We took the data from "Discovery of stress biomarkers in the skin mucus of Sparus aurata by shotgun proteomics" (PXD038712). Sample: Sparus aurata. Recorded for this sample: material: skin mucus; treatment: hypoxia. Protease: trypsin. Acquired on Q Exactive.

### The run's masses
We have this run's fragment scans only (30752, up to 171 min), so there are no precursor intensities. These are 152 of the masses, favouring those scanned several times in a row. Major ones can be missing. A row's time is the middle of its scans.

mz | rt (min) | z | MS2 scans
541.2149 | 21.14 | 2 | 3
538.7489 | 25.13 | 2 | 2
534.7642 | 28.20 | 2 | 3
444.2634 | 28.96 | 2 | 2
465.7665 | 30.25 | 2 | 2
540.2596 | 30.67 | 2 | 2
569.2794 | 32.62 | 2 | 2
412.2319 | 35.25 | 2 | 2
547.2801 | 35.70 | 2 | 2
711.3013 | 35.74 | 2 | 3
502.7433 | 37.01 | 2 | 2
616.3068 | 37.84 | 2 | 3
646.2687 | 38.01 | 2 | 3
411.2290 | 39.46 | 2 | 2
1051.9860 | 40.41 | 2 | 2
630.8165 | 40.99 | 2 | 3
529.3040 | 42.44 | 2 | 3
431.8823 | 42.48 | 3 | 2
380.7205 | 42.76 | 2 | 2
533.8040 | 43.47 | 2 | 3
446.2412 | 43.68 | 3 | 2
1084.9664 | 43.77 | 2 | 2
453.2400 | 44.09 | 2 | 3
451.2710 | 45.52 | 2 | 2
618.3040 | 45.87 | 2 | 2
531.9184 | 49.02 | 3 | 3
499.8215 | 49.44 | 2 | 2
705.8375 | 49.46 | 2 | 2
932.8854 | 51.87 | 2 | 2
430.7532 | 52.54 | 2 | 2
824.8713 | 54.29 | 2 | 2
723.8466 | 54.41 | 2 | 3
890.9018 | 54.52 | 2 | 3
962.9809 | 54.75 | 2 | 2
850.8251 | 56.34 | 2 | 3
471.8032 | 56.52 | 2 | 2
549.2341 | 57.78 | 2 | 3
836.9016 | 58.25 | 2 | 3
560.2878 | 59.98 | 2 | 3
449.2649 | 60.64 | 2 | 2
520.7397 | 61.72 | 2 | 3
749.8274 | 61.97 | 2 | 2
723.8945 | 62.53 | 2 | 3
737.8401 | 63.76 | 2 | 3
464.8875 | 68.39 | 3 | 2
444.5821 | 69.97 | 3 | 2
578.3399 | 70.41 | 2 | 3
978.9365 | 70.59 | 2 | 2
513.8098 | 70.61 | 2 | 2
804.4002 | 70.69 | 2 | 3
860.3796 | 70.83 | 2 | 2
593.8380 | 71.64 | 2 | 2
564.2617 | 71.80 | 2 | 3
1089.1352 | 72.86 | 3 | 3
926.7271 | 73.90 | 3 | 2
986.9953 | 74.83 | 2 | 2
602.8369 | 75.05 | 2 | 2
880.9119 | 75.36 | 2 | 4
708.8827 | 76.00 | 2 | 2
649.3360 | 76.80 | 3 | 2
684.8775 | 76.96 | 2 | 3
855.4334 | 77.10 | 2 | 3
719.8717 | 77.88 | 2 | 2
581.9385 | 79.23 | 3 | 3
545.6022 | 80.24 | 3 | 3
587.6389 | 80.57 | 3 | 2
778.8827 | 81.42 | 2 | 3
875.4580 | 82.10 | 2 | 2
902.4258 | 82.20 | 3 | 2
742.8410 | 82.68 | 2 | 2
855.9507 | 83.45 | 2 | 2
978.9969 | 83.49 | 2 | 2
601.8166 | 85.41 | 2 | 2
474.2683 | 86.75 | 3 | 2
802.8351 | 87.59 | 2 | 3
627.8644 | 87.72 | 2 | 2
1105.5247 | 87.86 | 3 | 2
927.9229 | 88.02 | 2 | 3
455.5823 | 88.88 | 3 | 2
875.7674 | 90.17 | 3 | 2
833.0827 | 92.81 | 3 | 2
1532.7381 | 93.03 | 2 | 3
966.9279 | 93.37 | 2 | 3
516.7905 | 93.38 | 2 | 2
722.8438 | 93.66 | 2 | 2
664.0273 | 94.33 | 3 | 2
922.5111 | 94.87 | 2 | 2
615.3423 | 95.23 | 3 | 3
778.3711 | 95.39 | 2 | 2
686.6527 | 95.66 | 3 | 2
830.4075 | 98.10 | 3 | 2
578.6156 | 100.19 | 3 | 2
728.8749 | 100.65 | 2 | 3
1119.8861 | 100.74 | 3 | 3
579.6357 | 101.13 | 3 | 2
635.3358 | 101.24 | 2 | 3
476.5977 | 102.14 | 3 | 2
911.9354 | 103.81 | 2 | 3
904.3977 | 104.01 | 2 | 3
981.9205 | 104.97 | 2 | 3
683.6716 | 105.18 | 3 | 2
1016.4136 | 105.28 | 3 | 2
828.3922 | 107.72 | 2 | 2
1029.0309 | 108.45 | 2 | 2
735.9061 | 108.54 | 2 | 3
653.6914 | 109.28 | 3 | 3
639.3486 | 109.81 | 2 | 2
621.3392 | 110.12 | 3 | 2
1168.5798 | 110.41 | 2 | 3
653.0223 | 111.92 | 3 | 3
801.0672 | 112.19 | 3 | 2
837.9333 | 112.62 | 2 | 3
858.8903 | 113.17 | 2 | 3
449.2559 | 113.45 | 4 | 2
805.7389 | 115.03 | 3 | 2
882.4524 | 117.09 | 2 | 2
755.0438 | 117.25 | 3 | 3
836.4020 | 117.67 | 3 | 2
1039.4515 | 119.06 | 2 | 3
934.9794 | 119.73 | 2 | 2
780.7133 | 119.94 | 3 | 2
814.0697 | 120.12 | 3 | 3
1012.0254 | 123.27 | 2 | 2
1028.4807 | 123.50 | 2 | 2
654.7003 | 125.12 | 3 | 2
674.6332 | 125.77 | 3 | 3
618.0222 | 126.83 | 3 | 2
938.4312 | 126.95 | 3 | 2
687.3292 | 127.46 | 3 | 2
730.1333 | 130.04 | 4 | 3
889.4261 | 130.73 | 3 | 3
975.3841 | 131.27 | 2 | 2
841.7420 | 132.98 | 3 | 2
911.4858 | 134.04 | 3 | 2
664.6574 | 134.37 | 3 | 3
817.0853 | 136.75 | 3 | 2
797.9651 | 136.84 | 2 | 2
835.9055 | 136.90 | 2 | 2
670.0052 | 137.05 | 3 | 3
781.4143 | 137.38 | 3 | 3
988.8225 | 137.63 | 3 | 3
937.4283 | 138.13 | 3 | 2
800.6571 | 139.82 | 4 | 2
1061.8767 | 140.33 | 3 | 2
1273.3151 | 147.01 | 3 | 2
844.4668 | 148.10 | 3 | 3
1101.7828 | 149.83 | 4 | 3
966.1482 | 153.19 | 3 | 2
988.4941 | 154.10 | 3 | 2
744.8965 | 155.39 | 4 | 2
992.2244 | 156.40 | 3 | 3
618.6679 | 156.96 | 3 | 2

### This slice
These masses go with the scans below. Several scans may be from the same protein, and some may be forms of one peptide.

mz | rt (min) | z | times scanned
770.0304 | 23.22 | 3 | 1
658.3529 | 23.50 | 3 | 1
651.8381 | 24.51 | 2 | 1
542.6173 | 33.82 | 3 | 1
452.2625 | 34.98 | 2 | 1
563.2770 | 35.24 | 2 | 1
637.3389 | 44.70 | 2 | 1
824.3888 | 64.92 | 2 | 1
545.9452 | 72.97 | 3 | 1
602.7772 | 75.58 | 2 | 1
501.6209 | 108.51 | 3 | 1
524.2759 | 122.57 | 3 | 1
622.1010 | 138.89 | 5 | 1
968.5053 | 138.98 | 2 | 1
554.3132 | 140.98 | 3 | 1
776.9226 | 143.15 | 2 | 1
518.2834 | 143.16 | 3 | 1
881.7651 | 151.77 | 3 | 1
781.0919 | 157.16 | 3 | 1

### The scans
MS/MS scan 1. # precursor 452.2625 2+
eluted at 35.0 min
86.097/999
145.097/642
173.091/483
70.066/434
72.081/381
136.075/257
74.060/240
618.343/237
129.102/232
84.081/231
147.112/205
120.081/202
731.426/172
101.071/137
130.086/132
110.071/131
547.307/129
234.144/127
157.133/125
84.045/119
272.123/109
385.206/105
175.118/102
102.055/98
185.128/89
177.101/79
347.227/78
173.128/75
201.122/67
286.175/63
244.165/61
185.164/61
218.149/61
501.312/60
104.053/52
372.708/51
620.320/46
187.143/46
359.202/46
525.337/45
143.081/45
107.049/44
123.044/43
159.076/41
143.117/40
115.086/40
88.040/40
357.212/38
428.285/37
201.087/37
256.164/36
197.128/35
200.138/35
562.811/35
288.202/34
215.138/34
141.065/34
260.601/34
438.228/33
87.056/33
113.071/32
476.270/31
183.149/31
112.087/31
First choice: TALAAEISK
Certainty: very high
Close rivals: -
From: Vesicle-fusing ATPase (NSF, A0A671XHF0)
Peak assignments:
86.097/999 <imm. L/I>
145.097/642 <a2>
173.091/483 <b2>
70.066/434 <unassigned>
72.081/381 <unassigned>
136.075/257 <unassigned>
74.060/240 <a1>
618.343/237 <y6>
129.102/232 <y1-H2O>
84.081/231 <imm. K-NH3>
147.112/205 <y1>
120.081/202 <unassigned>
731.426/172 <y7>
101.071/137 <unassigned>
130.086/132 <y1-NH3>
110.071/131 <unassigned>
547.307/129 <y5>
234.144/127 <y2>
157.133/125 <int AL-CO>
84.045/119 <imm. E-H2O>
272.123/109 <int AAE>
385.206/105 <int LAAE>
175.118/102 <unassigned>
102.055/98 <imm. E>
185.128/89 <int AL>
177.101/79 <unassigned>
347.227/78 <y3>
173.128/75 <int IS-CO>
201.122/67 <int IS>
286.175/63 <b3>
244.165/61 <unassigned>
185.164/61 <unassigned>
218.149/61 <unassigned>
501.312/60 <unassigned>
104.053/52 <unassigned>
372.708/51 <unassigned>
620.320/46 <unassigned>
187.143/46 <unassigned>
359.202/46 <unassigned>
525.337/45 <unassigned>
143.081/45 <int AA>
107.049/44 <unassigned>
123.044/43 <unassigned>
159.076/41 <unassigned>
143.117/40 <unassigned>
115.086/40 <int AA-CO>
88.040/40 <unassigned>
357.212/38 <b4>
428.285/37 <unassigned>
201.087/37 <int AE>
256.164/36 <int ALA>
197.128/35 <unassigned>
200.138/35 <unassigned>
562.811/35 <unassigned>
288.202/34 <unassigned>
215.138/34 <unassigned>
141.065/34 <unassigned>
260.601/34 <unassigned>
438.228/33 <unassigned>
87.056/33 <unassigned>
113.071/32 <unassigned>
476.270/31 <y4>
183.149/31 <unassigned>
112.087/31 <unassigned>

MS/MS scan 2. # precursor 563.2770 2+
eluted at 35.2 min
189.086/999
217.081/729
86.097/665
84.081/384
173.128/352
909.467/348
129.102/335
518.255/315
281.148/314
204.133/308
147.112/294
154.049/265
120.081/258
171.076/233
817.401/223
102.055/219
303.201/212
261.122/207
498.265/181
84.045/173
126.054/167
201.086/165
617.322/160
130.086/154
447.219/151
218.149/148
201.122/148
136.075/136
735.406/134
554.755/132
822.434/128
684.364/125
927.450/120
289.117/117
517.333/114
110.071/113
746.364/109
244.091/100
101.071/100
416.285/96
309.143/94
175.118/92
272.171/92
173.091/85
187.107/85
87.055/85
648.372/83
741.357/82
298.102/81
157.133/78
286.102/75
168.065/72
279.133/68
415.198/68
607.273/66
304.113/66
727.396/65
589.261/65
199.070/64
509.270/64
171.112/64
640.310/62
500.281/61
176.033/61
First choice: SESSSMTLVGK
Certainty: very high
Close rivals: -
From: Vesicle-fusing ATPase (NSF, A0A671XHF0)
Peak assignments:
189.086/999 <a2>
217.081/729 <b2>
86.097/665 <imm. L/I>
84.081/384 <imm. K-NH3>
173.128/352 <unassigned>
909.467/348 <y9>
129.102/335 <y1-H2O>
518.255/315 <unassigned>
281.148/314 <unassigned>
204.133/308 <y2>
147.112/294 <y1>
154.049/265 <unassigned>
120.081/258 <unassigned>
171.076/233 <unassigned>
817.401/223 <unassigned>
102.055/219 <imm. E>
303.201/212 <y3>
261.122/207 <unassigned>
498.265/181 <unassigned>
84.045/173 <imm. E-H2O>
126.054/167 <unassigned>
201.086/165 <unassigned>
617.322/160 <unassigned>
130.086/154 <y1-NH3>
447.219/151 <unassigned>
218.149/148 <unassigned>
201.122/148 <unassigned>
136.075/136 <unassigned>
735.406/134 <y7>
554.755/132 <p-NH3++>
822.434/128 <y8>
684.364/125 <unassigned>
927.450/120 <unassigned>
289.117/117 <unassigned>
517.333/114 <y5>
110.071/113 <unassigned>
746.364/109 <unassigned>
244.091/100 <unassigned>
101.071/100 <unassigned>
416.285/96 <y4>
309.143/94 <unassigned>
175.118/92 <unassigned>
272.171/92 <unassigned>
173.091/85 <unassigned>
187.107/85 <y2-NH3>
87.055/85 <unassigned>
648.372/83 <y6>
741.357/82 <unassigned>
298.102/81 <unassigned>
157.133/78 <unassigned>
286.102/75 <b3-H2O>
168.065/72 <unassigned>
279.133/68 <unassigned>
415.198/68 <unassigned>
607.273/66 <unassigned>
304.113/66 <b3>
727.396/65 <unassigned>
589.261/65 <unassigned>
199.070/64 <b2-H2O>
509.270/64 <unassigned>
171.112/64 <unassigned>
640.310/62 <unassigned>
500.281/61 <unassigned>
176.033/61 <unassigned>

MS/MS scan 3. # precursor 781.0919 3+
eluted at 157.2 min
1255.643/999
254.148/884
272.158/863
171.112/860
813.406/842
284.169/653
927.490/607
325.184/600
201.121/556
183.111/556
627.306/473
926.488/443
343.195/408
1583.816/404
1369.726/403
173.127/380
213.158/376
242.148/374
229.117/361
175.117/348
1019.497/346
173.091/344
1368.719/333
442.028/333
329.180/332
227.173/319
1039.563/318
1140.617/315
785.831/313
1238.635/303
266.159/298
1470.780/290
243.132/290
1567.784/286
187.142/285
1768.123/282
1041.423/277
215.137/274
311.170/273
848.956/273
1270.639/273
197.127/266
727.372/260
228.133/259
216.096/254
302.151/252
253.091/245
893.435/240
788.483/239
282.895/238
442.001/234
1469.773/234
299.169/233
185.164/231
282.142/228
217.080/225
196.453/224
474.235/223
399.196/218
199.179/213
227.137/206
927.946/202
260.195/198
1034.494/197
First choice: no confident match

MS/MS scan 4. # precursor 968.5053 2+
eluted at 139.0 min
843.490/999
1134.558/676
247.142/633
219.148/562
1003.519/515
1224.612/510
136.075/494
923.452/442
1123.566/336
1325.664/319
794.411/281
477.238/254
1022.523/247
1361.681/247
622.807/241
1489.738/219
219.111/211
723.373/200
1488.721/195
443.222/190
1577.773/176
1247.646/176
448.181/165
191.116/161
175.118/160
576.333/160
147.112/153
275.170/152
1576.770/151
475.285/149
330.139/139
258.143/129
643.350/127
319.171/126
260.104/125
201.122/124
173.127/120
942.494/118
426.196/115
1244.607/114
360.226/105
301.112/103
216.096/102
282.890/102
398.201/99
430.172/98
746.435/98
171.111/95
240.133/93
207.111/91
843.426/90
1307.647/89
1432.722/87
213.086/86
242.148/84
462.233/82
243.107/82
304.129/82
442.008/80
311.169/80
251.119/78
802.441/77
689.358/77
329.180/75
First choice: FVLSGANIMC(cam)PGLTSLGAK
Certainty: moderate
Close rivals: -
Peak assignments:
843.490/999 <y9>
1134.558/676 <y11>
247.142/633 <b2>
219.148/562 <a2>
1003.519/515 <y10>
1224.612/510 <unassigned>
136.075/494 <unassigned>
923.452/442 <unassigned>
1123.566/336 <unassigned>
1325.664/319 <unassigned>
794.411/281 <unassigned>
477.238/254 <unassigned>
1022.523/247 <unassigned>
1361.681/247 <y13>
622.807/241 <unassigned>
1489.738/219 <y15>
219.111/211 <unassigned>
723.373/200 <unassigned>
1488.721/195 <unassigned>
443.222/190 <unassigned>
1577.773/176 <y16 13C>
1247.646/176 <y12>
448.181/165 <unassigned>
191.116/161 <unassigned>
175.118/160 <unassigned>
576.333/160 <y6>
147.112/153 <y1>
275.170/152 <y3>
1576.770/151 <y16>
475.285/149 <y5>
330.139/139 <int SGAN>
258.143/129 <y3-NH3>
643.350/127 <unassigned>
319.171/126 <unassigned>
260.104/125 <unassigned>
201.122/124 <y2-NH3>
173.127/120 <unassigned>
942.494/118 <unassigned>
426.196/115 <unassigned>
1244.607/114 <unassigned>
360.226/105 <b3>
301.112/103 <unassigned>
216.096/102 <int SGA>
282.890/102 <unassigned>
398.201/99 <unassigned>
430.172/98 <unassigned>
746.435/98 <y8>
171.111/95 <int GL>
240.133/93 <unassigned>
207.111/91 <unassigned>
843.426/90 <unassigned>
1307.647/89 <unassigned>
1432.722/87 <y14>
213.086/86 <unassigned>
242.148/84 <int LGA>
462.233/82 <unassigned>
243.107/82 <int GAN>
304.129/82 <unassigned>
442.008/80 <unassigned>
311.169/80 <unassigned>
251.119/78 <unassigned>
802.441/77 <b8>
689.358/77 <b7>
329.180/75 <int LSGA>

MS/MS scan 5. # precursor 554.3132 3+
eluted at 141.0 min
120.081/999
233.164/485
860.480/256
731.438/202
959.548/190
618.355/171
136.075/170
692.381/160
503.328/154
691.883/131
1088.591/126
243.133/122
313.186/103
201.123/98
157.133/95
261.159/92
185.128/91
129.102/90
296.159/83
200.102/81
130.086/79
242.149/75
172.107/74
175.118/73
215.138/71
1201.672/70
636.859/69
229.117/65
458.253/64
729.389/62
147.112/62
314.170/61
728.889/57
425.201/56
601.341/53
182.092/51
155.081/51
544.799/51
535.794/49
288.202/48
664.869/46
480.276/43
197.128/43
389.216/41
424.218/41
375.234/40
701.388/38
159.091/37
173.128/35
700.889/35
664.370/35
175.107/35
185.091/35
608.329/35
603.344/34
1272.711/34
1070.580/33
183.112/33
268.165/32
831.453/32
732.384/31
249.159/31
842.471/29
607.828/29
First choice: FLQALEVELDSLRK
Certainty: very high
Close rivals: -
From: Keratin, type 1, gene c5 (krt1-c5, A0A671YCE0) (or a close relative)
Peak assignments:
120.081/999 <imm. F>
233.164/485 <a2>
860.480/256 <y7>
731.438/202 <y6>
959.548/190 <y8>
618.355/171 <y5>
136.075/170 <unassigned>
692.381/160 <y12-NH3++>
503.328/154 <y4>
691.883/131 <y12-H2O++>
1088.591/126 <y9>
243.133/122 <int LE>
313.186/103 <int LQA>
201.123/98 <int SL>
157.133/95 <int AL-CO>
261.159/92 <b2>
185.128/91 <int AL>
129.102/90 <y1-H2O>
296.159/83 <int ALE-H2O>
200.102/81 <int QA>
130.086/79 <y1-NH3>
242.149/75 <int LQ>
172.107/74 <int QA-CO>
175.118/73 <unassigned>
215.138/71 <int LE-CO>
1201.672/70 <y10>
636.859/69 <y11++>
229.117/65 <int EV>
458.253/64 <unassigned>
729.389/62 <unassigned>
147.112/62 <y1>
314.170/61 <int ALE>
728.889/57 <unassigned>
425.201/56 <unassigned>
601.341/53 <y10++>
182.092/51 <unassigned>
155.081/51 <unassigned>
544.799/51 <y9++>
535.794/49 <y9-H2O++>
288.202/48 <unassigned>
664.869/46 <unassigned>
480.276/43 <y8++>
197.128/43 <unassigned>
389.216/41 <b3>
424.218/41 <unassigned>
375.234/40 <unassigned>
701.388/38 <y12++ 13C>
159.091/37 <unassigned>
173.128/35 <int SL-CO>
700.889/35 <y12++>
664.370/35 <unassigned>
175.107/35 <unassigned>
185.091/35 <unassigned>
608.329/35 <unassigned>
603.344/34 <unassigned>
1272.711/34 <y11>
1070.580/33 <y9-H2O>
183.112/33 <int SL-H2O>
268.165/32 <unassigned>
831.453/32 <unassigned>
732.384/31 <unassigned>
249.159/31 <unassigned>
842.471/29 <y7-H2O>
607.828/29 <unassigned>

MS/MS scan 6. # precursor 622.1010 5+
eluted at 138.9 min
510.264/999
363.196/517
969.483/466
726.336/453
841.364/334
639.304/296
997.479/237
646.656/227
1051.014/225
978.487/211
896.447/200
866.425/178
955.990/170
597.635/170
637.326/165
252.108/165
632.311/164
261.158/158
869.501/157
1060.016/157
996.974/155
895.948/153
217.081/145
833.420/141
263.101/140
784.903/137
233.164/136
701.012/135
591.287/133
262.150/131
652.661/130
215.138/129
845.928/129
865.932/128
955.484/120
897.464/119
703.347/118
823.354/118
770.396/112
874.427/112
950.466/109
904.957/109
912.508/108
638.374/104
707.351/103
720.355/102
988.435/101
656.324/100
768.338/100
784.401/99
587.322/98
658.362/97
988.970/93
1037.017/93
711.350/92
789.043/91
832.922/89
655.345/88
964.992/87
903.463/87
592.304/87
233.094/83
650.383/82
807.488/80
First choice: EMKPPFRPAVARPDDTFYFDSEFTSR
Certainty: high
Close rivals: -
From: Ribosomal protein S6 kinase (RPS6KA1, A0A671VA79)
Peak assignments:
510.264/999 <y4>
363.196/517 <y3>
969.483/466 <b17-H2O++>
726.336/453 <y6>
841.364/334 <y7>
639.304/296 <y5>
997.479/237 <unassigned>
646.656/227 <unassigned>
1051.014/225 <b18-H2O++>
978.487/211 <b17++>
896.447/200 <b16-NH3++>
866.425/178 <unassigned>
955.990/170 <unassigned>
597.635/170 <unassigned>
637.326/165 <unassigned>
252.108/165 <unassigned>
632.311/164 <unassigned>
261.158/158 <unassigned>
869.501/157 <unassigned>
1060.016/157 <b18++>
996.974/155 <unassigned>
895.948/153 <b16-H2O++>
217.081/145 <int DT>
833.420/141 <unassigned>
263.101/140 <int FD>
784.903/137 <unassigned>
233.164/136 <unassigned>
701.012/135 <unassigned>
591.287/133 <unassigned>
262.150/131 <y2>
652.661/130 <b17+++>
215.138/129 <unassigned>
845.928/129 <b15-NH3++>
865.932/128 <unassigned>
955.484/120 <unassigned>
897.464/119 <unassigned>
703.347/118 <unassigned>
823.354/118 <y7-H2O>
770.396/112 <unassigned>
874.427/112 <unassigned>
950.466/109 <unassigned>
904.957/109 <b16++>
912.508/108 <unassigned>
638.374/104 <unassigned>
707.351/103 <unassigned>
720.355/102 <unassigned>
988.435/101 <y8>
656.324/100 <unassigned>
768.338/100 <unassigned>
784.401/99 <unassigned>
587.322/98 <unassigned>
658.362/97 <unassigned>
988.970/93 <unassigned>
1037.017/93 <unassigned>
711.350/92 <unassigned>
789.043/91 <unassigned>
832.922/89 <unassigned>
655.345/88 <unassigned>
964.992/87 <unassigned>
903.463/87 <unassigned>
592.304/87 <unassigned>
233.094/83 <a2>
650.383/82 <unassigned>
807.488/80 <unassigned>

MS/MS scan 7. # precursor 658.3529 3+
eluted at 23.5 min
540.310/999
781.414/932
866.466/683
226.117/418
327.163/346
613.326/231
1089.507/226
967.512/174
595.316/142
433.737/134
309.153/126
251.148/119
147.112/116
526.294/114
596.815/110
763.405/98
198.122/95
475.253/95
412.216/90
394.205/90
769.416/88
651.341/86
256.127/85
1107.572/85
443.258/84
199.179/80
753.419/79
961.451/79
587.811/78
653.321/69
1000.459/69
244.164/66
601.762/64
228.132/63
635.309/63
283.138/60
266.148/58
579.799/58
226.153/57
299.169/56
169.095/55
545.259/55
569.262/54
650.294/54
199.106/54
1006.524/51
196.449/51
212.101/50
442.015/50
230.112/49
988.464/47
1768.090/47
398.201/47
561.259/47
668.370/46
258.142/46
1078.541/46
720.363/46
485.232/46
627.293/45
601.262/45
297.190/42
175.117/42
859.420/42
First choice: KPASAASPAPQTPTQPPAQK
Certainty: very high
Close rivals: -
From: Translation initiation factor eIF2B subunit delta (EIF2B4, A0A671V5J2)
Peak assignments:
540.310/999 <y5>
781.414/932 <b9>
866.466/683 <y8>
226.117/418 <int PQ>
327.163/346 <int PQT>
613.326/231 <b7>
1089.507/226 <unassigned>
967.512/174 <y9>
595.316/142 <b7-H2O>
433.737/134 <y8++>
309.153/126 <int PQT-H2O>
251.148/119 <unassigned>
147.112/116 <y1>
526.294/114 <b6>
596.815/110 <y11++>
763.405/98 <b9-H2O>
198.122/95 <int PQ-CO>
475.253/95 <y9-H2O++>
412.216/90 <unassigned>
394.205/90 <int PAPQ>
769.416/88 <y7>
651.341/86 <y6-NH3>
256.127/85 <int PAS>
1107.572/85 <b12>
443.258/84 <y4>
199.179/80 <unassigned>
753.419/79 <a9>
961.451/79 <unassigned>
587.811/78 <y11-H2O++>
653.321/69 <int PQTPTQ>
1000.459/69 <unassigned>
244.164/66 <unassigned>
601.762/64 <unassigned>
228.132/63 <b5++>
635.309/63 <unassigned>
283.138/60 <unassigned>
266.148/58 <int PAP>
579.799/58 <unassigned>
226.153/57 <b2>
299.169/56 <unassigned>
169.095/55 <int PA>
545.259/55 <unassigned>
569.262/54 <unassigned>
650.294/54 <unassigned>
199.106/54 <int TP>
1006.524/51 <b11>
196.449/51 <unassigned>
212.101/50 <int QT-H2O>
442.015/50 <unassigned>
230.112/49 <int QT>
988.464/47 <unassigned>
1768.090/47 <unassigned>
398.201/47 <int APQT>
561.259/47 <unassigned>
668.370/46 <y6>
258.142/46 <y2-NH3>
1078.541/46 <y10-NH3>
720.363/46 <unassigned>
485.232/46 <int PASAAS>
627.293/45 <unassigned>
601.262/45 <unassigned>
297.190/42 <b3>
175.117/42 <unassigned>
859.420/42 <unassigned>

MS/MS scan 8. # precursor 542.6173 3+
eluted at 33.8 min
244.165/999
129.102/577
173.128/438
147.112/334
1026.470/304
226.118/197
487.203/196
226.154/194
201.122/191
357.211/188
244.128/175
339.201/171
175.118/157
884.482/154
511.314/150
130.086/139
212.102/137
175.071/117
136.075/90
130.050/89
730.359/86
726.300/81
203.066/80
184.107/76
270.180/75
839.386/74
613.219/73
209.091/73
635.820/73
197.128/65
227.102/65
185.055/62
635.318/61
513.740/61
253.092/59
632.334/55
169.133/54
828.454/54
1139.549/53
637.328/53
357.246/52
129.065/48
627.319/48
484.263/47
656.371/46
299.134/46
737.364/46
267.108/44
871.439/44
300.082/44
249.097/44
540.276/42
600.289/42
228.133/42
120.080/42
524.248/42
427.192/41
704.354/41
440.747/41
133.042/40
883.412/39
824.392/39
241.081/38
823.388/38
First choice: DKLPNSQLPHHDPK
Certainty: high
Close rivals: -
From: Ribosomal protein S6 kinase (RPS6KA1, A0A671VA79)
Peak assignments:
244.165/999 <y2>
129.102/577 <y1-H2O>
173.128/438 <unassigned>
147.112/334 <y1>
1026.470/304 <unassigned>
226.118/197 <b2-H2O>
487.203/196 <int PHHD>
226.154/194 <y2-H2O>
201.122/191 <unassigned>
357.211/188 <b3>
244.128/175 <b2>
339.201/171 <b3-H2O>
175.118/157 <unassigned>
884.482/154 <unassigned>
511.314/150 <unassigned>
130.086/139 <y1-NH3>
212.102/137 <unassigned>
175.071/117 <unassigned>
136.075/90 <unassigned>
130.050/89 <unassigned>
730.359/86 <y6>
726.300/81 <unassigned>
203.066/80 <unassigned>
184.107/76 <unassigned>
270.180/75 <unassigned>
839.386/74 <unassigned>
613.219/73 <unassigned>
209.091/73 <unassigned>
635.820/73 <y11++ 13C>
197.128/65 <unassigned>
227.102/65 <b2-NH3>
185.055/62 <unassigned>
635.318/61 <y11++>
513.740/61 <unassigned>
253.092/59 <unassigned>
632.334/55 <unassigned>
169.133/54 <unassigned>
828.454/54 <unassigned>
1139.549/53 <unassigned>
637.328/53 <b6-H2O>
357.246/52 <unassigned>
129.065/48 <unassigned>
627.319/48 <unassigned>
484.263/47 <unassigned>
656.371/46 <unassigned>
299.134/46 <int PNS>
737.364/46 <unassigned>
267.108/44 <unassigned>
871.439/44 <unassigned>
300.082/44 <unassigned>
249.097/44 <unassigned>
540.276/42 <int PNSQL>
600.289/42 <unassigned>
228.133/42 <unassigned>
120.080/42 <unassigned>
524.248/42 <unassigned>
427.192/41 <int PNSQ>
704.354/41 <unassigned>
440.747/41 <unassigned>
133.042/40 <unassigned>
883.412/39 <unassigned>
824.392/39 <unassigned>
241.081/38 <unassigned>
823.388/38 <unassigned>

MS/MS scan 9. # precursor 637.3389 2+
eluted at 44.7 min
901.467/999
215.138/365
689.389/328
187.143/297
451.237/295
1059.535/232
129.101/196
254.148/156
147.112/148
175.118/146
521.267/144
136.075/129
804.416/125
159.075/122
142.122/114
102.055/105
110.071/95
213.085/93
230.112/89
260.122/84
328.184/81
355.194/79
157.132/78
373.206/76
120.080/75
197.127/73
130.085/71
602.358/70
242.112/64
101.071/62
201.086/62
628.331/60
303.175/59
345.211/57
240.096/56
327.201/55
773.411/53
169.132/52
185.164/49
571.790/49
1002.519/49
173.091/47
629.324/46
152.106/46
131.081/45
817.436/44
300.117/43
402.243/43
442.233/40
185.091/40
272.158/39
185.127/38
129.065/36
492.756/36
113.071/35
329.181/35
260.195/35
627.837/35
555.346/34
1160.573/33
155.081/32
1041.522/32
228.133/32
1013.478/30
First choice: LTGTPDSSLVQR
Certainty: very high
Close rivals: -
From: mitogen-activated protein kinase (zgc:171775, A0A671U8S3)
Peak assignments:
901.467/999 <y8>
215.138/365 <b2>
689.389/328 <y6>
187.143/297 <a2>
451.237/295 <y8++>
1059.535/232 <y10>
129.101/196 <unassigned>
254.148/156 <b3-H2O>
147.112/148 <unassigned>
175.118/146 <y1>
521.267/144 <y10-H2O++>
136.075/129 <unassigned>
804.416/125 <y7>
159.075/122 <int TG>
142.122/114 <unassigned>
102.055/105 <unassigned>
110.071/95 <unassigned>
213.085/93 <int PD>
230.112/89 <unassigned>
260.122/84 <int TGT>
328.184/81 <unassigned>
355.194/79 <b4-H2O>
157.132/78 <unassigned>
373.206/76 <b4>
120.080/75 <unassigned>
197.127/73 <b2-H2O>
130.085/71 <unassigned>
602.358/70 <y5>
242.112/64 <int TGT-H2O>
101.071/62 <imm. Q>
201.086/62 <unassigned>
628.331/60 <p-H2O++>
303.175/59 <y2>
345.211/57 <a4>
240.096/56 <unassigned>
327.201/55 <unassigned>
773.411/53 <unassigned>
169.132/52 <unassigned>
185.164/49 <unassigned>
571.790/49 <y11-H2O++>
1002.519/49 <y9>
173.091/47 <unassigned>
629.324/46 <unassigned>
152.106/46 <unassigned>
131.081/45 <int TG-CO>
817.436/44 <unassigned>
300.117/43 <int PDS>
402.243/43 <y3>
442.233/40 <y8-H2O++>
185.091/40 <int PD-CO>
272.158/39 <b3>
185.127/38 <unassigned>
129.065/36 <unassigned>
492.756/36 <y9-H2O++>
113.071/35 <unassigned>
329.181/35 <unassigned>
260.195/35 <unassigned>
627.837/35 <unassigned>
555.346/34 <unassigned>
1160.573/33 <y11>
155.081/32 <unassigned>
1041.522/32 <y10-H2O>
228.133/32 <int VQ>
1013.478/30 <unassigned>

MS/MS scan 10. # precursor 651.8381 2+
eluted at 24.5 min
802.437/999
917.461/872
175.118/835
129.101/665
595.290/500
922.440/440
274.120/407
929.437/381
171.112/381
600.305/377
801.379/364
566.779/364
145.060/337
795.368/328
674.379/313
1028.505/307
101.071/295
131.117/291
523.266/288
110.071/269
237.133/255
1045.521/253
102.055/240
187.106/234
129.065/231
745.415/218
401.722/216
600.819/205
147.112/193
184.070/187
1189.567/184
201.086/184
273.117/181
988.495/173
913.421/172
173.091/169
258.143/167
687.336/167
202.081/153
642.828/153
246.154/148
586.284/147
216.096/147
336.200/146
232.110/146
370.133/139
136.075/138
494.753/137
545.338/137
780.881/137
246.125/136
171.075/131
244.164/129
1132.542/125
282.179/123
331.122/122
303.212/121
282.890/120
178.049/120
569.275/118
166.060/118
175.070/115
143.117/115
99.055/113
First choice: LGSGADGAEEIKR
Certainty: very high
Close rivals: -
From: Ribosomal protein S6 kinase (RPS6KA1, A0A671VA79)
Peak assignments:
802.437/999 <y7>
917.461/872 <y8>
175.118/835 <y1>
129.101/665 <unassigned>
595.290/500 <y12++>
922.440/440 <unassigned>
274.120/407 <unassigned>
929.437/381 <unassigned>
171.112/381 <b2>
600.305/377 <unassigned>
801.379/364 <unassigned>
566.779/364 <y11++>
145.060/337 <int GS>
795.368/328 <unassigned>
674.379/313 <y5>
1028.505/307 <unassigned>
101.071/295 <int GA-CO>
131.117/291 <unassigned>
523.266/288 <y10++>
110.071/269 <unassigned>
237.133/255 <unassigned>
1045.521/253 <y10>
102.055/240 <imm. E>
187.106/234 <unassigned>
129.065/231 <int GA>
745.415/218 <y6>
401.722/216 <y7++>
600.819/205 <unassigned>
147.112/193 <unassigned>
184.070/187 <int GSG-H2O>
1189.567/184 <y12>
201.086/184 <int AE>
273.117/181 <int GSGA>
988.495/173 <y9>
913.421/172 <unassigned>
173.091/169 <int AE-CO>
258.143/167 <b3>
687.336/167 <unassigned>
202.081/153 <int GSG>
642.828/153 <p-H2O++>
246.154/148 <unassigned>
586.284/147 <y12-H2O++>
216.096/147 <int SGA>
336.200/146 <unassigned>
232.110/146 <unassigned>
370.133/139 <unassigned>
136.075/138 <unassigned>
494.753/137 <y9++>
545.338/137 <y4>
780.881/137 <unassigned>
246.125/136 <unassigned>
171.075/131 <unassigned>
244.164/129 <unassigned>
1132.542/125 <y11>
282.179/123 <unassigned>
331.122/122 <int SGAD>
303.212/121 <y2>
282.890/120 <unassigned>
178.049/120 <unassigned>
569.275/118 <unassigned>
166.060/118 <unassigned>
175.070/115 <unassigned>
143.117/115 <a2>
99.055/113 <unassigned>
Probable second peptide in the scan: LC(cam)VQNSPQEAR [z=2] - y2 246.154, b2 274.120, y5 600.305, y6 687.336, y7 801.379, y8 929.437, y9 1028.505

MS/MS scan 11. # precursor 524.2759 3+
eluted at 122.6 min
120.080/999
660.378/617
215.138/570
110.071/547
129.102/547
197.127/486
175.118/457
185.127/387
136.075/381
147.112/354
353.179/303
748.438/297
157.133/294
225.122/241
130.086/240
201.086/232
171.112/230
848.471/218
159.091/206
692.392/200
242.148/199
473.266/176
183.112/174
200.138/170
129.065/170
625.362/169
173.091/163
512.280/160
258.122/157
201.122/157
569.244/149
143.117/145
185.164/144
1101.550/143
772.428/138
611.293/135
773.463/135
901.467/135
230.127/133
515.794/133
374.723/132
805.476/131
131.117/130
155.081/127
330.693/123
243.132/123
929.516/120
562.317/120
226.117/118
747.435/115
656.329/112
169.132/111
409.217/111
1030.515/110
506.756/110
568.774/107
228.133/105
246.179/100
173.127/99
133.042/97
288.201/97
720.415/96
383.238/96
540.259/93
First choice: ELQVAEEFLEHVK
Certainty: very high
Close rivals: -
From: Complement component C9 (c9, A0A671XHX8)
Peak assignments:
120.080/999 <imm. F>
660.378/617 <unassigned>
215.138/570 <a2>
110.071/547 <imm. H>
129.102/547 <y1-H2O>
197.127/486 <unassigned>
175.118/457 <unassigned>
185.127/387 <unassigned>
136.075/381 <unassigned>
147.112/354 <y1>
353.179/303 <b3-H2O>
748.438/297 <unassigned>
157.133/294 <unassigned>
225.122/241 <b2-H2O>
130.086/240 <y1-NH3>
201.086/232 <unassigned>
171.112/230 <unassigned>
848.471/218 <unassigned>
159.091/206 <unassigned>
692.392/200 <unassigned>
242.148/199 <unassigned>
473.266/176 <unassigned>
183.112/174 <unassigned>
200.138/170 <unassigned>
129.065/170 <unassigned>
625.362/169 <y5>
173.091/163 <unassigned>
512.280/160 <y4>
258.122/157 <unassigned>
201.122/157 <unassigned>
569.244/149 <unassigned>
143.117/145 <unassigned>
185.164/144 <unassigned>
1101.550/143 <y9>
772.428/138 <y6>
611.293/135 <unassigned>
773.463/135 <unassigned>
901.467/135 <y7>
230.127/133 <unassigned>
515.794/133 <unassigned>
374.723/132 <unassigned>
805.476/131 <unassigned>
131.117/130 <unassigned>
155.081/127 <unassigned>
330.693/123 <unassigned>
243.132/123 <b2>
929.516/120 <unassigned>
562.317/120 <unassigned>
226.117/118 <unassigned>
747.435/115 <unassigned>
656.329/112 <y11-NH3++>
169.132/111 <unassigned>
409.217/111 <unassigned>
1030.515/110 <y8>
506.756/110 <y8-H2O++>
568.774/107 <unassigned>
228.133/105 <unassigned>
246.179/100 <y2>
173.127/99 <unassigned>
133.042/97 <unassigned>
288.201/97 <unassigned>
720.415/96 <unassigned>
383.238/96 <y3>
540.259/93 <unassigned>

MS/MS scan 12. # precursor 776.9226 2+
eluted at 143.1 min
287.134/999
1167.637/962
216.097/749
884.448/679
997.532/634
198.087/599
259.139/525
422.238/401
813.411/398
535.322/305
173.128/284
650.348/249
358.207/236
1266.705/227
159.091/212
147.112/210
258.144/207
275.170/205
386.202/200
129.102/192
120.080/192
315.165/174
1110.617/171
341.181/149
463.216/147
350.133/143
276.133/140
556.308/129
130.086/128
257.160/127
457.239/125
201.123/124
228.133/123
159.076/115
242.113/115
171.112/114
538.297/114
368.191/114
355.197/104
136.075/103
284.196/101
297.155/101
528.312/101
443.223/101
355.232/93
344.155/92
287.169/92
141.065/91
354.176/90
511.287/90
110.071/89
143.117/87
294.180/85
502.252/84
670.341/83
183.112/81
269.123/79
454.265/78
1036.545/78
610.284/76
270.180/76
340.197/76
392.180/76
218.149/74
First choice: ASGAVGLLAYDLFQK
Certainty: very high
Close rivals: -
From: Echotoxin-2-like (LOC115571285, A0A671XIL3)
Peak assignments:
287.134/999 <b4>
1167.637/962 <y10>
216.097/749 <b3>
884.448/679 <y7>
997.532/634 <y8>
198.087/599 <b3-H2O>
259.139/525 <a4>
422.238/401 <y3>
813.411/398 <y6>
535.322/305 <y4>
173.128/284 <unassigned>
650.348/249 <y5>
358.207/236 <a5>
1266.705/227 <y11>
159.091/212 <unassigned>
147.112/210 <y1>
258.144/207 <y2-NH3>
275.170/205 <y2>
386.202/200 <b5>
129.102/192 <y1-H2O>
120.080/192 <imm. F>
315.165/174 <int SGAV>
1110.617/171 <y9>
341.181/149 <unassigned>
463.216/147 <int LAYD>
350.133/143 <int AYD>
276.133/140 <int FQ>
556.308/129 <b7>
130.086/128 <y1-NH3>
257.160/127 <y2-H2O>
457.239/125 <unassigned>
201.123/124 <unassigned>
228.133/123 <int GAV>
159.076/115 <b2>
242.113/115 <unassigned>
171.112/114 <int AV>
538.297/114 <b7-H2O>
368.191/114 <b5-H2O>
355.197/104 <unassigned>
136.075/103 <imm. Y>
284.196/101 <int GLL>
297.155/101 <unassigned>
528.312/101 <a7>
443.223/101 <b6>
355.232/93 <int GLLA>
344.155/92 <unassigned>
287.169/92 <unassigned>
141.065/91 <b2-H2O>
354.176/90 <unassigned>
511.287/90 <unassigned>
110.071/89 <unassigned>
143.117/87 <int AV-CO>
294.180/85 <unassigned>
502.252/84 <unassigned>
670.341/83 <unassigned>
183.112/81 <unassigned>
269.123/79 <b4-H2O>
454.265/78 <unassigned>
1036.545/78 <unassigned>
610.284/76 <unassigned>
270.180/76 <int VGL>
340.197/76 <unassigned>
392.180/76 <int YDL>
218.149/74 <unassigned>

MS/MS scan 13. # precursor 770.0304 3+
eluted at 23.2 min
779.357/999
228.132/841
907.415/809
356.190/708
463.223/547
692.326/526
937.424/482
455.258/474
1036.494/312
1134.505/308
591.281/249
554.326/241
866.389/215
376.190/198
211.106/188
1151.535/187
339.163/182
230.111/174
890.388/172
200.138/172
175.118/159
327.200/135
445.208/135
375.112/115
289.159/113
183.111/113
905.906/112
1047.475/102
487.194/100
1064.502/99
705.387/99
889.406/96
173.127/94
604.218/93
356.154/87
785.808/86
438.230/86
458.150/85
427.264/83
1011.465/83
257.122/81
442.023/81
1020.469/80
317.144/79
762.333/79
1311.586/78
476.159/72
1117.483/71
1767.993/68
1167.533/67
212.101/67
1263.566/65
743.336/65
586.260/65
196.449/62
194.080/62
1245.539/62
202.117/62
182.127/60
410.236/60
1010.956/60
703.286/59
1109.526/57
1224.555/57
First choice: no reliable match

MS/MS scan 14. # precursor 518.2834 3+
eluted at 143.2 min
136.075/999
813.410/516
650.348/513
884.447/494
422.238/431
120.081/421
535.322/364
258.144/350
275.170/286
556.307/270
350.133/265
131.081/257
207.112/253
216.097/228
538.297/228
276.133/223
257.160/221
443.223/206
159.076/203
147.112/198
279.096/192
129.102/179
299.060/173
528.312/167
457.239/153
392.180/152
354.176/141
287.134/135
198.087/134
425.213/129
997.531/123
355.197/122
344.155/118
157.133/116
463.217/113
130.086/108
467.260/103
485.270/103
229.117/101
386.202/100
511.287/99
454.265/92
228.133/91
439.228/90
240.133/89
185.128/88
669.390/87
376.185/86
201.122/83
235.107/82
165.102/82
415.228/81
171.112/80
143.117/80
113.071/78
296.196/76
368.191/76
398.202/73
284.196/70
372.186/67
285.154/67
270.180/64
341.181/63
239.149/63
The same neutral mass as scan 12, at another charge and at about the same time. Shared peaks include scan 12's y1, y2, y3, y4, y5, y6, y7 and y8.
First choice: ASGAVGLLAYDLFQK
Certainty: very high
Close rivals: -
From: Echotoxin-2-like (LOC115571285, A0A671XIL3)
Peak assignments:
136.075/999 <imm. Y>
813.410/516 <y6>
650.348/513 <y5>
884.447/494 <y7>
422.238/431 <y3>
120.081/421 <imm. F>
535.322/364 <y4>
258.144/350 <y2-NH3>
275.170/286 <y2>
556.307/270 <b7>
350.133/265 <int AYD>
131.081/257 <a2>
207.112/253 <int AY-CO>
216.097/228 <b3>
538.297/228 <b7-H2O>
276.133/223 <int FQ>
257.160/221 <y2-H2O>
443.223/206 <b6>
159.076/203 <b2>
147.112/198 <y1>
279.096/192 <int YD>
129.102/179 <y1-H2O>
299.060/173 <unassigned>
528.312/167 <a7>
457.239/153 <unassigned>
392.180/152 <int YDL>
354.176/141 <unassigned>
287.134/135 <b4>
198.087/134 <b3-H2O>
425.213/129 <b6-H2O>
997.531/123 <y8>
355.197/122 <unassigned>
344.155/118 <unassigned>
157.133/116 <int LA-CO>
463.217/113 <int LAYD>
130.086/108 <y1-NH3>
467.260/103 <unassigned>
485.270/103 <unassigned>
229.117/101 <int DL>
386.202/100 <b5>
511.287/99 <unassigned>
454.265/92 <unassigned>
228.133/91 <int GAV>
439.228/90 <unassigned>
240.133/89 <unassigned>
185.128/88 <int LA>
669.390/87 <b8>
376.185/86 <int DLF>
201.122/83 <int DL-CO>
235.107/82 <int AY>
165.102/82 <unassigned>
415.228/81 <a6>
171.112/80 <int AV>
143.117/80 <int AV-CO>
113.071/78 <unassigned>
296.196/76 <unassigned>
368.191/76 <b5-H2O>
398.202/73 <y6-H2O++>
284.196/70 <int GLL>
372.186/67 <unassigned>
285.154/67 <int GAVG>
270.180/64 <int VGL>
341.181/63 <unassigned>
239.149/63 <unassigned>

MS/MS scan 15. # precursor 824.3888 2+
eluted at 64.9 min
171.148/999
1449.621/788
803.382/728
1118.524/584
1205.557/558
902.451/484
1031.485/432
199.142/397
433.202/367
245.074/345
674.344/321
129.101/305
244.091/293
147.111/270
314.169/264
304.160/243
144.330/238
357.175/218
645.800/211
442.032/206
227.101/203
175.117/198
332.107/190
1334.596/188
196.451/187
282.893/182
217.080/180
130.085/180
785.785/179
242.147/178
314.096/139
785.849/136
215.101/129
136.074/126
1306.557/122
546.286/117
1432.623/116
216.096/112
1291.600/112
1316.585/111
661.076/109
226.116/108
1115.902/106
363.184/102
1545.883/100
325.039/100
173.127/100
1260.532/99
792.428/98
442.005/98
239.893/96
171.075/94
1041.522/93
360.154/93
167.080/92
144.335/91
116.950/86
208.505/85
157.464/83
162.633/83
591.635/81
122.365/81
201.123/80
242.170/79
First choice: VVDESSEVEQIEER
Certainty: very high
Close rivals: -
From: Keratin, type 1, gene c5 (krt1-c5, A0A671YCE0) (or a close relative)
Peak assignments:
171.148/999 <a2>
1449.621/788 <y12>
803.382/728 <y6>
1118.524/584 <y9>
1205.557/558 <y10>
902.451/484 <y7>
1031.485/432 <y8>
199.142/397 <b2>
433.202/367 <y3>
245.074/345 <int DE>
674.344/321 <y5>
129.101/305 <unassigned>
244.091/293 <unassigned>
147.111/270 <unassigned>
314.169/264 <b3>
304.160/243 <y2>
144.330/238 <unassigned>
357.175/218 <int VEQ>
645.800/211 <unassigned>
442.032/206 <unassigned>
227.101/203 <unassigned>
175.117/198 <y1>
332.107/190 <int DES>
1334.596/188 <y11>
196.451/187 <unassigned>
282.893/182 <unassigned>
217.080/180 <int ES>
130.085/180 <unassigned>
785.785/179 <unassigned>
242.147/178 <int QI>
314.096/139 <int DES-H2O>
785.849/136 <unassigned>
215.101/129 <int VD>
136.074/126 <unassigned>
1306.557/122 <unassigned>
546.286/117 <y4>
1432.623/116 <unassigned>
216.096/112 <unassigned>
1291.600/112 <unassigned>
1316.585/111 <y11-H2O>
661.076/109 <unassigned>
226.116/108 <unassigned>
1115.902/106 <unassigned>
363.184/102 <unassigned>
1545.883/100 <unassigned>
325.039/100 <unassigned>
173.127/100 <unassigned>
1260.532/99 <unassigned>
792.428/98 <unassigned>
442.005/98 <unassigned>
239.893/96 <unassigned>
171.075/94 <unassigned>
1041.522/93 <unassigned>
360.154/93 <unassigned>
167.080/92 <unassigned>
144.335/91 <unassigned>
116.950/86 <unassigned>
208.505/85 <unassigned>
157.464/83 <unassigned>
162.633/83 <unassigned>
591.635/81 <unassigned>
122.365/81 <unassigned>
201.123/80 <unassigned>
242.170/79 <unassigned>

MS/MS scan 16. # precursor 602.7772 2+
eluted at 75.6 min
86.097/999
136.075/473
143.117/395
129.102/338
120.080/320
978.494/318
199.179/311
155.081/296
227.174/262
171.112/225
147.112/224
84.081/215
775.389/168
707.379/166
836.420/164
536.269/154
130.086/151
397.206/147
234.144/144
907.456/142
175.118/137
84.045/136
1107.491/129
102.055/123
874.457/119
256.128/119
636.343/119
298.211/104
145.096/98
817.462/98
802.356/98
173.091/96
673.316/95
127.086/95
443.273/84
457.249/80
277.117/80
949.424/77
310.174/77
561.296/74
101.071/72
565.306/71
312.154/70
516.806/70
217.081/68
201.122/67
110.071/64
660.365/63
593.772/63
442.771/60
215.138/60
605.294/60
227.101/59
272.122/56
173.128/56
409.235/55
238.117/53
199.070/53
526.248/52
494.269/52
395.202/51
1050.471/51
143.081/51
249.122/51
First choice: PGTFEFEYSK
Certainty: very high
Close rivals: -
From: Splicing factor proline/glutamine-rich (sfpq, A0A671YVS8)
Peak assignments:
86.097/999 <unassigned>
136.075/473 <imm. Y>
143.117/395 <unassigned>
129.102/338 <y1-H2O>
120.080/320 <imm. F>
978.494/318 <unassigned>
199.179/311 <unassigned>
155.081/296 <b2>
227.174/262 <unassigned>
171.112/225 <unassigned>
147.112/224 <y1>
84.081/215 <imm. K-NH3>
775.389/168 <unassigned>
707.379/166 <unassigned>
836.420/164 <unassigned>
536.269/154 <unassigned>
130.086/151 <y1-NH3>
397.206/147 <y3>
234.144/144 <y2>
907.456/142 <unassigned>
175.118/137 <unassigned>
84.045/136 <imm. E-H2O>
1107.491/129 <y9>
102.055/123 <imm. E>
874.457/119 <unassigned>
256.128/119 <b3>
636.343/119 <unassigned>
298.211/104 <unassigned>
145.096/98 <unassigned>
817.462/98 <unassigned>
802.356/98 <y6>
173.091/96 <unassigned>
673.316/95 <y5>
127.086/95 <a2>
443.273/84 <unassigned>
457.249/80 <unassigned>
277.117/80 <unassigned>
949.424/77 <y7>
310.174/77 <unassigned>
561.296/74 <unassigned>
101.071/72 <unassigned>
565.306/71 <unassigned>
312.154/70 <unassigned>
516.806/70 <unassigned>
217.081/68 <unassigned>
201.122/67 <unassigned>
110.071/64 <unassigned>
660.365/63 <unassigned>
593.772/63 <p-H2O++>
442.771/60 <unassigned>
215.138/60 <unassigned>
605.294/60 <unassigned>
227.101/59 <unassigned>
272.122/56 <unassigned>
173.128/56 <unassigned>
409.235/55 <unassigned>
238.117/53 <b3-H2O>
199.070/53 <unassigned>
526.248/52 <y4>
494.269/52 <unassigned>
395.202/51 <unassigned>
1050.471/51 <y8>
143.081/51 <unassigned>
249.122/51 <unassigned>

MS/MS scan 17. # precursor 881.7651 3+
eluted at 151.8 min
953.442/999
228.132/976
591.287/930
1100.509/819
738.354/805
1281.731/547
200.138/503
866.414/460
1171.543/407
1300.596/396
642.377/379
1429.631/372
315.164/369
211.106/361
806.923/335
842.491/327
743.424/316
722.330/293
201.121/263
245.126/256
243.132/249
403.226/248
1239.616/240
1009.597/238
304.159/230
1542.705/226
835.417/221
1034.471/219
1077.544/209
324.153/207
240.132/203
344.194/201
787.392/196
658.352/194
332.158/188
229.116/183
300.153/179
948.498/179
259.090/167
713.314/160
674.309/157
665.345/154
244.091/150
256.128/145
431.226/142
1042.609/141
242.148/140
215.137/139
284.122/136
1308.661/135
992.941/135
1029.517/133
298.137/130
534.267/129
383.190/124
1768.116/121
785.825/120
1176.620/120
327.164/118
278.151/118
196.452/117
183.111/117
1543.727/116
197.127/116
First choice: NLSPFVSNELLEEAFSQFGMVER
Certainty: very high
Close rivals: -
From: Splicing factor proline/glutamine-rich (sfpq, A0A671YVS8)
Peak assignments:
953.442/999 <y8>
228.132/976 <b2>
591.287/930 <y5>
1100.509/819 <y9>
738.354/805 <y6>
1281.731/547 <unassigned>
200.138/503 <a2>
866.414/460 <y7>
1171.543/407 <y10>
1300.596/396 <y11>
642.377/379 <unassigned>
1429.631/372 <y12>
315.164/369 <b3>
211.106/361 <b2-NH3>
806.923/335 <unassigned>
842.491/327 <unassigned>
743.424/316 <unassigned>
722.330/293 <unassigned>
201.121/263 <int LS>
245.126/256 <int PF>
243.132/249 <int EL>
403.226/248 <y3>
1239.616/240 <unassigned>
1009.597/238 <unassigned>
304.159/230 <y2>
1542.705/226 <y13>
835.417/221 <unassigned>
1034.471/219 <y18-NH3++>
1077.544/209 <unassigned>
324.153/207 <unassigned>
240.132/203 <unassigned>
344.194/201 <int PFV>
787.392/196 <unassigned>
658.352/194 <b6>
332.158/188 <int SPF>
229.116/183 <int VE>
300.153/179 <unassigned>
948.498/179 <unassigned>
259.090/167 <int EE>
713.314/160 <unassigned>
674.309/157 <int PFVSNE>
665.345/154 <unassigned>
244.091/150 <int NE>
256.128/145 <unassigned>
431.226/142 <int SPFV>
1042.609/141 <unassigned>
242.148/140 <unassigned>
215.137/139 <int EL-CO>
284.122/136 <unassigned>
1308.661/135 <unassigned>
992.941/135 <unassigned>
1029.517/133 <unassigned>
298.137/130 <b3-NH3>
534.267/129 <y4>
383.190/124 <unassigned>
1768.116/121 <unassigned>
785.825/120 <unassigned>
1176.620/120 <unassigned>
327.164/118 <unassigned>
278.151/118 <unassigned>
196.452/117 <unassigned>
183.111/117 <int LS-H2O>
1543.727/116 <unassigned>
197.127/116 <unassigned>

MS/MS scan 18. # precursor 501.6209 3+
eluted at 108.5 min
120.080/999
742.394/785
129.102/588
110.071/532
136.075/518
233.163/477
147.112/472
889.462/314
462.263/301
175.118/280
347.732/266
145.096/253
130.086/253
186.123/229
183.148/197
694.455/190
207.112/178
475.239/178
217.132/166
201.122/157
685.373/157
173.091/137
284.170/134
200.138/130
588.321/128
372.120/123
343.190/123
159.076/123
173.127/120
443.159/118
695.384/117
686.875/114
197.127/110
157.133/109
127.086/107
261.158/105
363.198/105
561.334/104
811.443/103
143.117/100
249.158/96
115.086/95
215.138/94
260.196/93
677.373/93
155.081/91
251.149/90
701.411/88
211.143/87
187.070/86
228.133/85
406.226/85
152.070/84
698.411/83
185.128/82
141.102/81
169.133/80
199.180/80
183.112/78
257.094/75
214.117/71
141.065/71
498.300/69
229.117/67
First choice: LYRPFQSLIHTK
Certainty: very high
Close rivals: -
From: mitogen-activated protein kinase (zgc:171775, A0A671U8S3)
Peak assignments:
120.080/999 <imm. F>
742.394/785 <unassigned>
129.102/588 <y1-H2O>
110.071/532 <imm. H>
136.075/518 <imm. Y>
233.163/477 <unassigned>
147.112/472 <y1>
889.462/314 <unassigned>
462.263/301 <unassigned>
175.118/280 <unassigned>
347.732/266 <unassigned>
145.096/253 <unassigned>
130.086/253 <y1-NH3>
186.123/229 <unassigned>
183.148/197 <unassigned>
694.455/190 <unassigned>
207.112/178 <unassigned>
475.239/178 <unassigned>
217.132/166 <b3++>
201.122/157 <unassigned>
685.373/157 <unassigned>
173.091/137 <unassigned>
284.170/134 <unassigned>
200.138/130 <unassigned>
588.321/128 <unassigned>
372.120/123 <unassigned>
343.190/123 <unassigned>
159.076/123 <unassigned>
173.127/120 <unassigned>
443.159/118 <unassigned>
695.384/117 <y11++>
686.875/114 <y11-NH3++>
197.127/110 <unassigned>
157.133/109 <unassigned>
127.086/107 <unassigned>
261.158/105 <unassigned>
363.198/105 <unassigned>
561.334/104 <unassigned>
811.443/103 <unassigned>
143.117/100 <unassigned>
249.158/96 <a2>
115.086/95 <unassigned>
215.138/94 <unassigned>
260.196/93 <unassigned>
677.373/93 <b5>
155.081/91 <unassigned>
251.149/90 <unassigned>
701.411/88 <unassigned>
211.143/87 <unassigned>
187.070/86 <unassigned>
228.133/85 <unassigned>
406.226/85 <unassigned>
152.070/84 <unassigned>
698.411/83 <y6>
185.128/82 <unassigned>
141.102/81 <unassigned>
169.133/80 <unassigned>
199.180/80 <unassigned>
183.112/78 <unassigned>
257.094/75 <unassigned>
214.117/71 <unassigned>
141.065/71 <unassigned>
498.300/69 <y4>
229.117/67 <unassigned>
Probable second peptide in the scan: IFGPIWNR [z=2] - y1 175.118, b2 261.158, y3 475.239, y4 588.321, y5 685.373, y6 742.394, y7 889.462

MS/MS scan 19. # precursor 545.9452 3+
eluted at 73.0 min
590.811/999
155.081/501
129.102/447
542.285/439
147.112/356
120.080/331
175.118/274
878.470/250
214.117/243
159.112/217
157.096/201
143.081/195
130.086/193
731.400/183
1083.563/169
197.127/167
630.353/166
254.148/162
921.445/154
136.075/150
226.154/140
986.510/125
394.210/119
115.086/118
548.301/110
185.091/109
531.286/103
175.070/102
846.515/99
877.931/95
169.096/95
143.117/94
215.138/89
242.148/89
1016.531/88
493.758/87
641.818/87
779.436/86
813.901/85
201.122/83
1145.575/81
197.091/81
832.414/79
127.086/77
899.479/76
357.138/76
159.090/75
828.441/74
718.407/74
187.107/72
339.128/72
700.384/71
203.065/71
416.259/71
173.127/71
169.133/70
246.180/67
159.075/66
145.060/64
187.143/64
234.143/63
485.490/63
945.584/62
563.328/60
First choice: DSPGVPPSAGAHQLFR
Certainty: very high
Close rivals: -
From: Ribosomal protein S6 kinase (RPS6KA1, A0A671VA79)
Peak assignments:
590.811/999 <y11++>
155.081/501 <unassigned>
129.102/447 <unassigned>
542.285/439 <y10++>
147.112/356 <unassigned>
120.080/331 <imm. F>
175.118/274 <y1>
878.470/250 <unassigned>
214.117/243 <unassigned>
159.112/217 <unassigned>
157.096/201 <unassigned>
143.081/195 <unassigned>
130.086/193 <unassigned>
731.400/183 <unassigned>
1083.563/169 <y10>
197.127/167 <unassigned>
630.353/166 <unassigned>
254.148/162 <int PGV>
921.445/154 <unassigned>
136.075/150 <unassigned>
226.154/140 <unassigned>
986.510/125 <y9>
394.210/119 <unassigned>
115.086/118 <unassigned>
548.301/110 <unassigned>
185.091/109 <unassigned>
531.286/103 <unassigned>
175.070/102 <a2>
846.515/99 <unassigned>
877.931/95 <unassigned>
169.096/95 <unassigned>
143.117/94 <unassigned>
215.138/89 <unassigned>
242.148/89 <unassigned>
1016.531/88 <unassigned>
493.758/87 <y9++>
641.818/87 <unassigned>
779.436/86 <unassigned>
813.901/85 <unassigned>
201.122/83 <unassigned>
1145.575/81 <unassigned>
197.091/81 <unassigned>
832.414/79 <unassigned>
127.086/77 <unassigned>
899.479/76 <y8>
357.138/76 <b4>
159.090/75 <unassigned>
828.441/74 <y7>
718.407/74 <unassigned>
187.107/72 <unassigned>
339.128/72 <b4-H2O>
700.384/71 <y5>
203.065/71 <b2>
416.259/71 <unassigned>
173.127/71 <unassigned>
169.133/70 <unassigned>
246.180/67 <unassigned>
159.075/66 <unassigned>
145.060/64 <unassigned>
187.143/64 <unassigned>
234.143/63 <unassigned>
485.490/63 <unassigned>
945.584/62 <unassigned>
563.328/60 <y4>

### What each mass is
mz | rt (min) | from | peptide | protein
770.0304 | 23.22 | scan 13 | no label | -
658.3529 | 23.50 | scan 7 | KPASAASPAPQTPTQPPAQK | EIF2B4
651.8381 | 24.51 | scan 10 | LGSGADGAEEIKR | RPS6KA1
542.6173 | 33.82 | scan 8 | DKLPNSQLPHHDPK | RPS6KA1
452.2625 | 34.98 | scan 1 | TALAAEISK | NSF
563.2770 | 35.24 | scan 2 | SESSSMTLVGK | NSF
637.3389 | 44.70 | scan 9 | LTGTPDSSLVQR | mitogen-activated protein kinase (A0A671U8S3)
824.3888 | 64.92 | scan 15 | VVDESSEVEQIEER | krt1-c5 (or a close relative)
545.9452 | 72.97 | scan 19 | DSPGVPPSAGAHQLFR | RPS6KA1
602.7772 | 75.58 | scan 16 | PGTFEFEYSK | sfpq
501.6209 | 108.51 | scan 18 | LYRPFQSLIHTK | mitogen-activated protein kinase (A0A671U8S3)
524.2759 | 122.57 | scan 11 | ELQVAEEFLEHVK | Complement component C9 (A0A671XHX8)
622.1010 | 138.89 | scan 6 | EMKPPFRPAVARPDDTFYFDSEFTSR | RPS6KA1
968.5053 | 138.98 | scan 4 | FVLSGANIMC(cam)PGLTSLGAK (uncertain) | -
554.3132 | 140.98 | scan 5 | FLQALEVELDSLRK | krt1-c5 (or a close relative)
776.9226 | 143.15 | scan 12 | ASGAVGLLAYDLFQK | Echotoxin-2-like (A0A671XIL3)
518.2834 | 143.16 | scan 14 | ASGAVGLLAYDLFQK | Echotoxin-2-like (A0A671XIL3)
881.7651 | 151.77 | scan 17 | NLSPFVSNELLEEAFSQFGMVER | sfpq
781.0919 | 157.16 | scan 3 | no label | -

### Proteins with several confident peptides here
- Scans 1 and 2: 2 peptides of Vesicle-fusing ATPase (NSF, A0A671XHF0). These scans cover residues 181-191 and 543-551 of its 745 residues.
- Scans 5 and 15: 2 peptides of Keratin, type 1, gene c5 (krt1-c5, A0A671YCE0). These scans cover residues 292-305 and 411-424 of its 426 residues.
- Scans 6, 8, 10 and 19: 4 peptides of Ribosomal protein S6 kinase (RPS6KA1, A0A671VA79). These scans cover residues 333-345, 361-386, 390-405 and 707-720 of its 763 residues.
- Scans 9 and 18: 2 peptides of mitogen-activated protein kinase (zgc:171775, A0A671U8S3). These scans cover residues 61-72 and 244-255 of its 364 residues.
- Scans 16 and 17: 2 peptides of Splicing factor proline/glutamine-rich (sfpq, A0A671YVS8). These scans cover residues 363-385 and 469-478 of its 676 residues.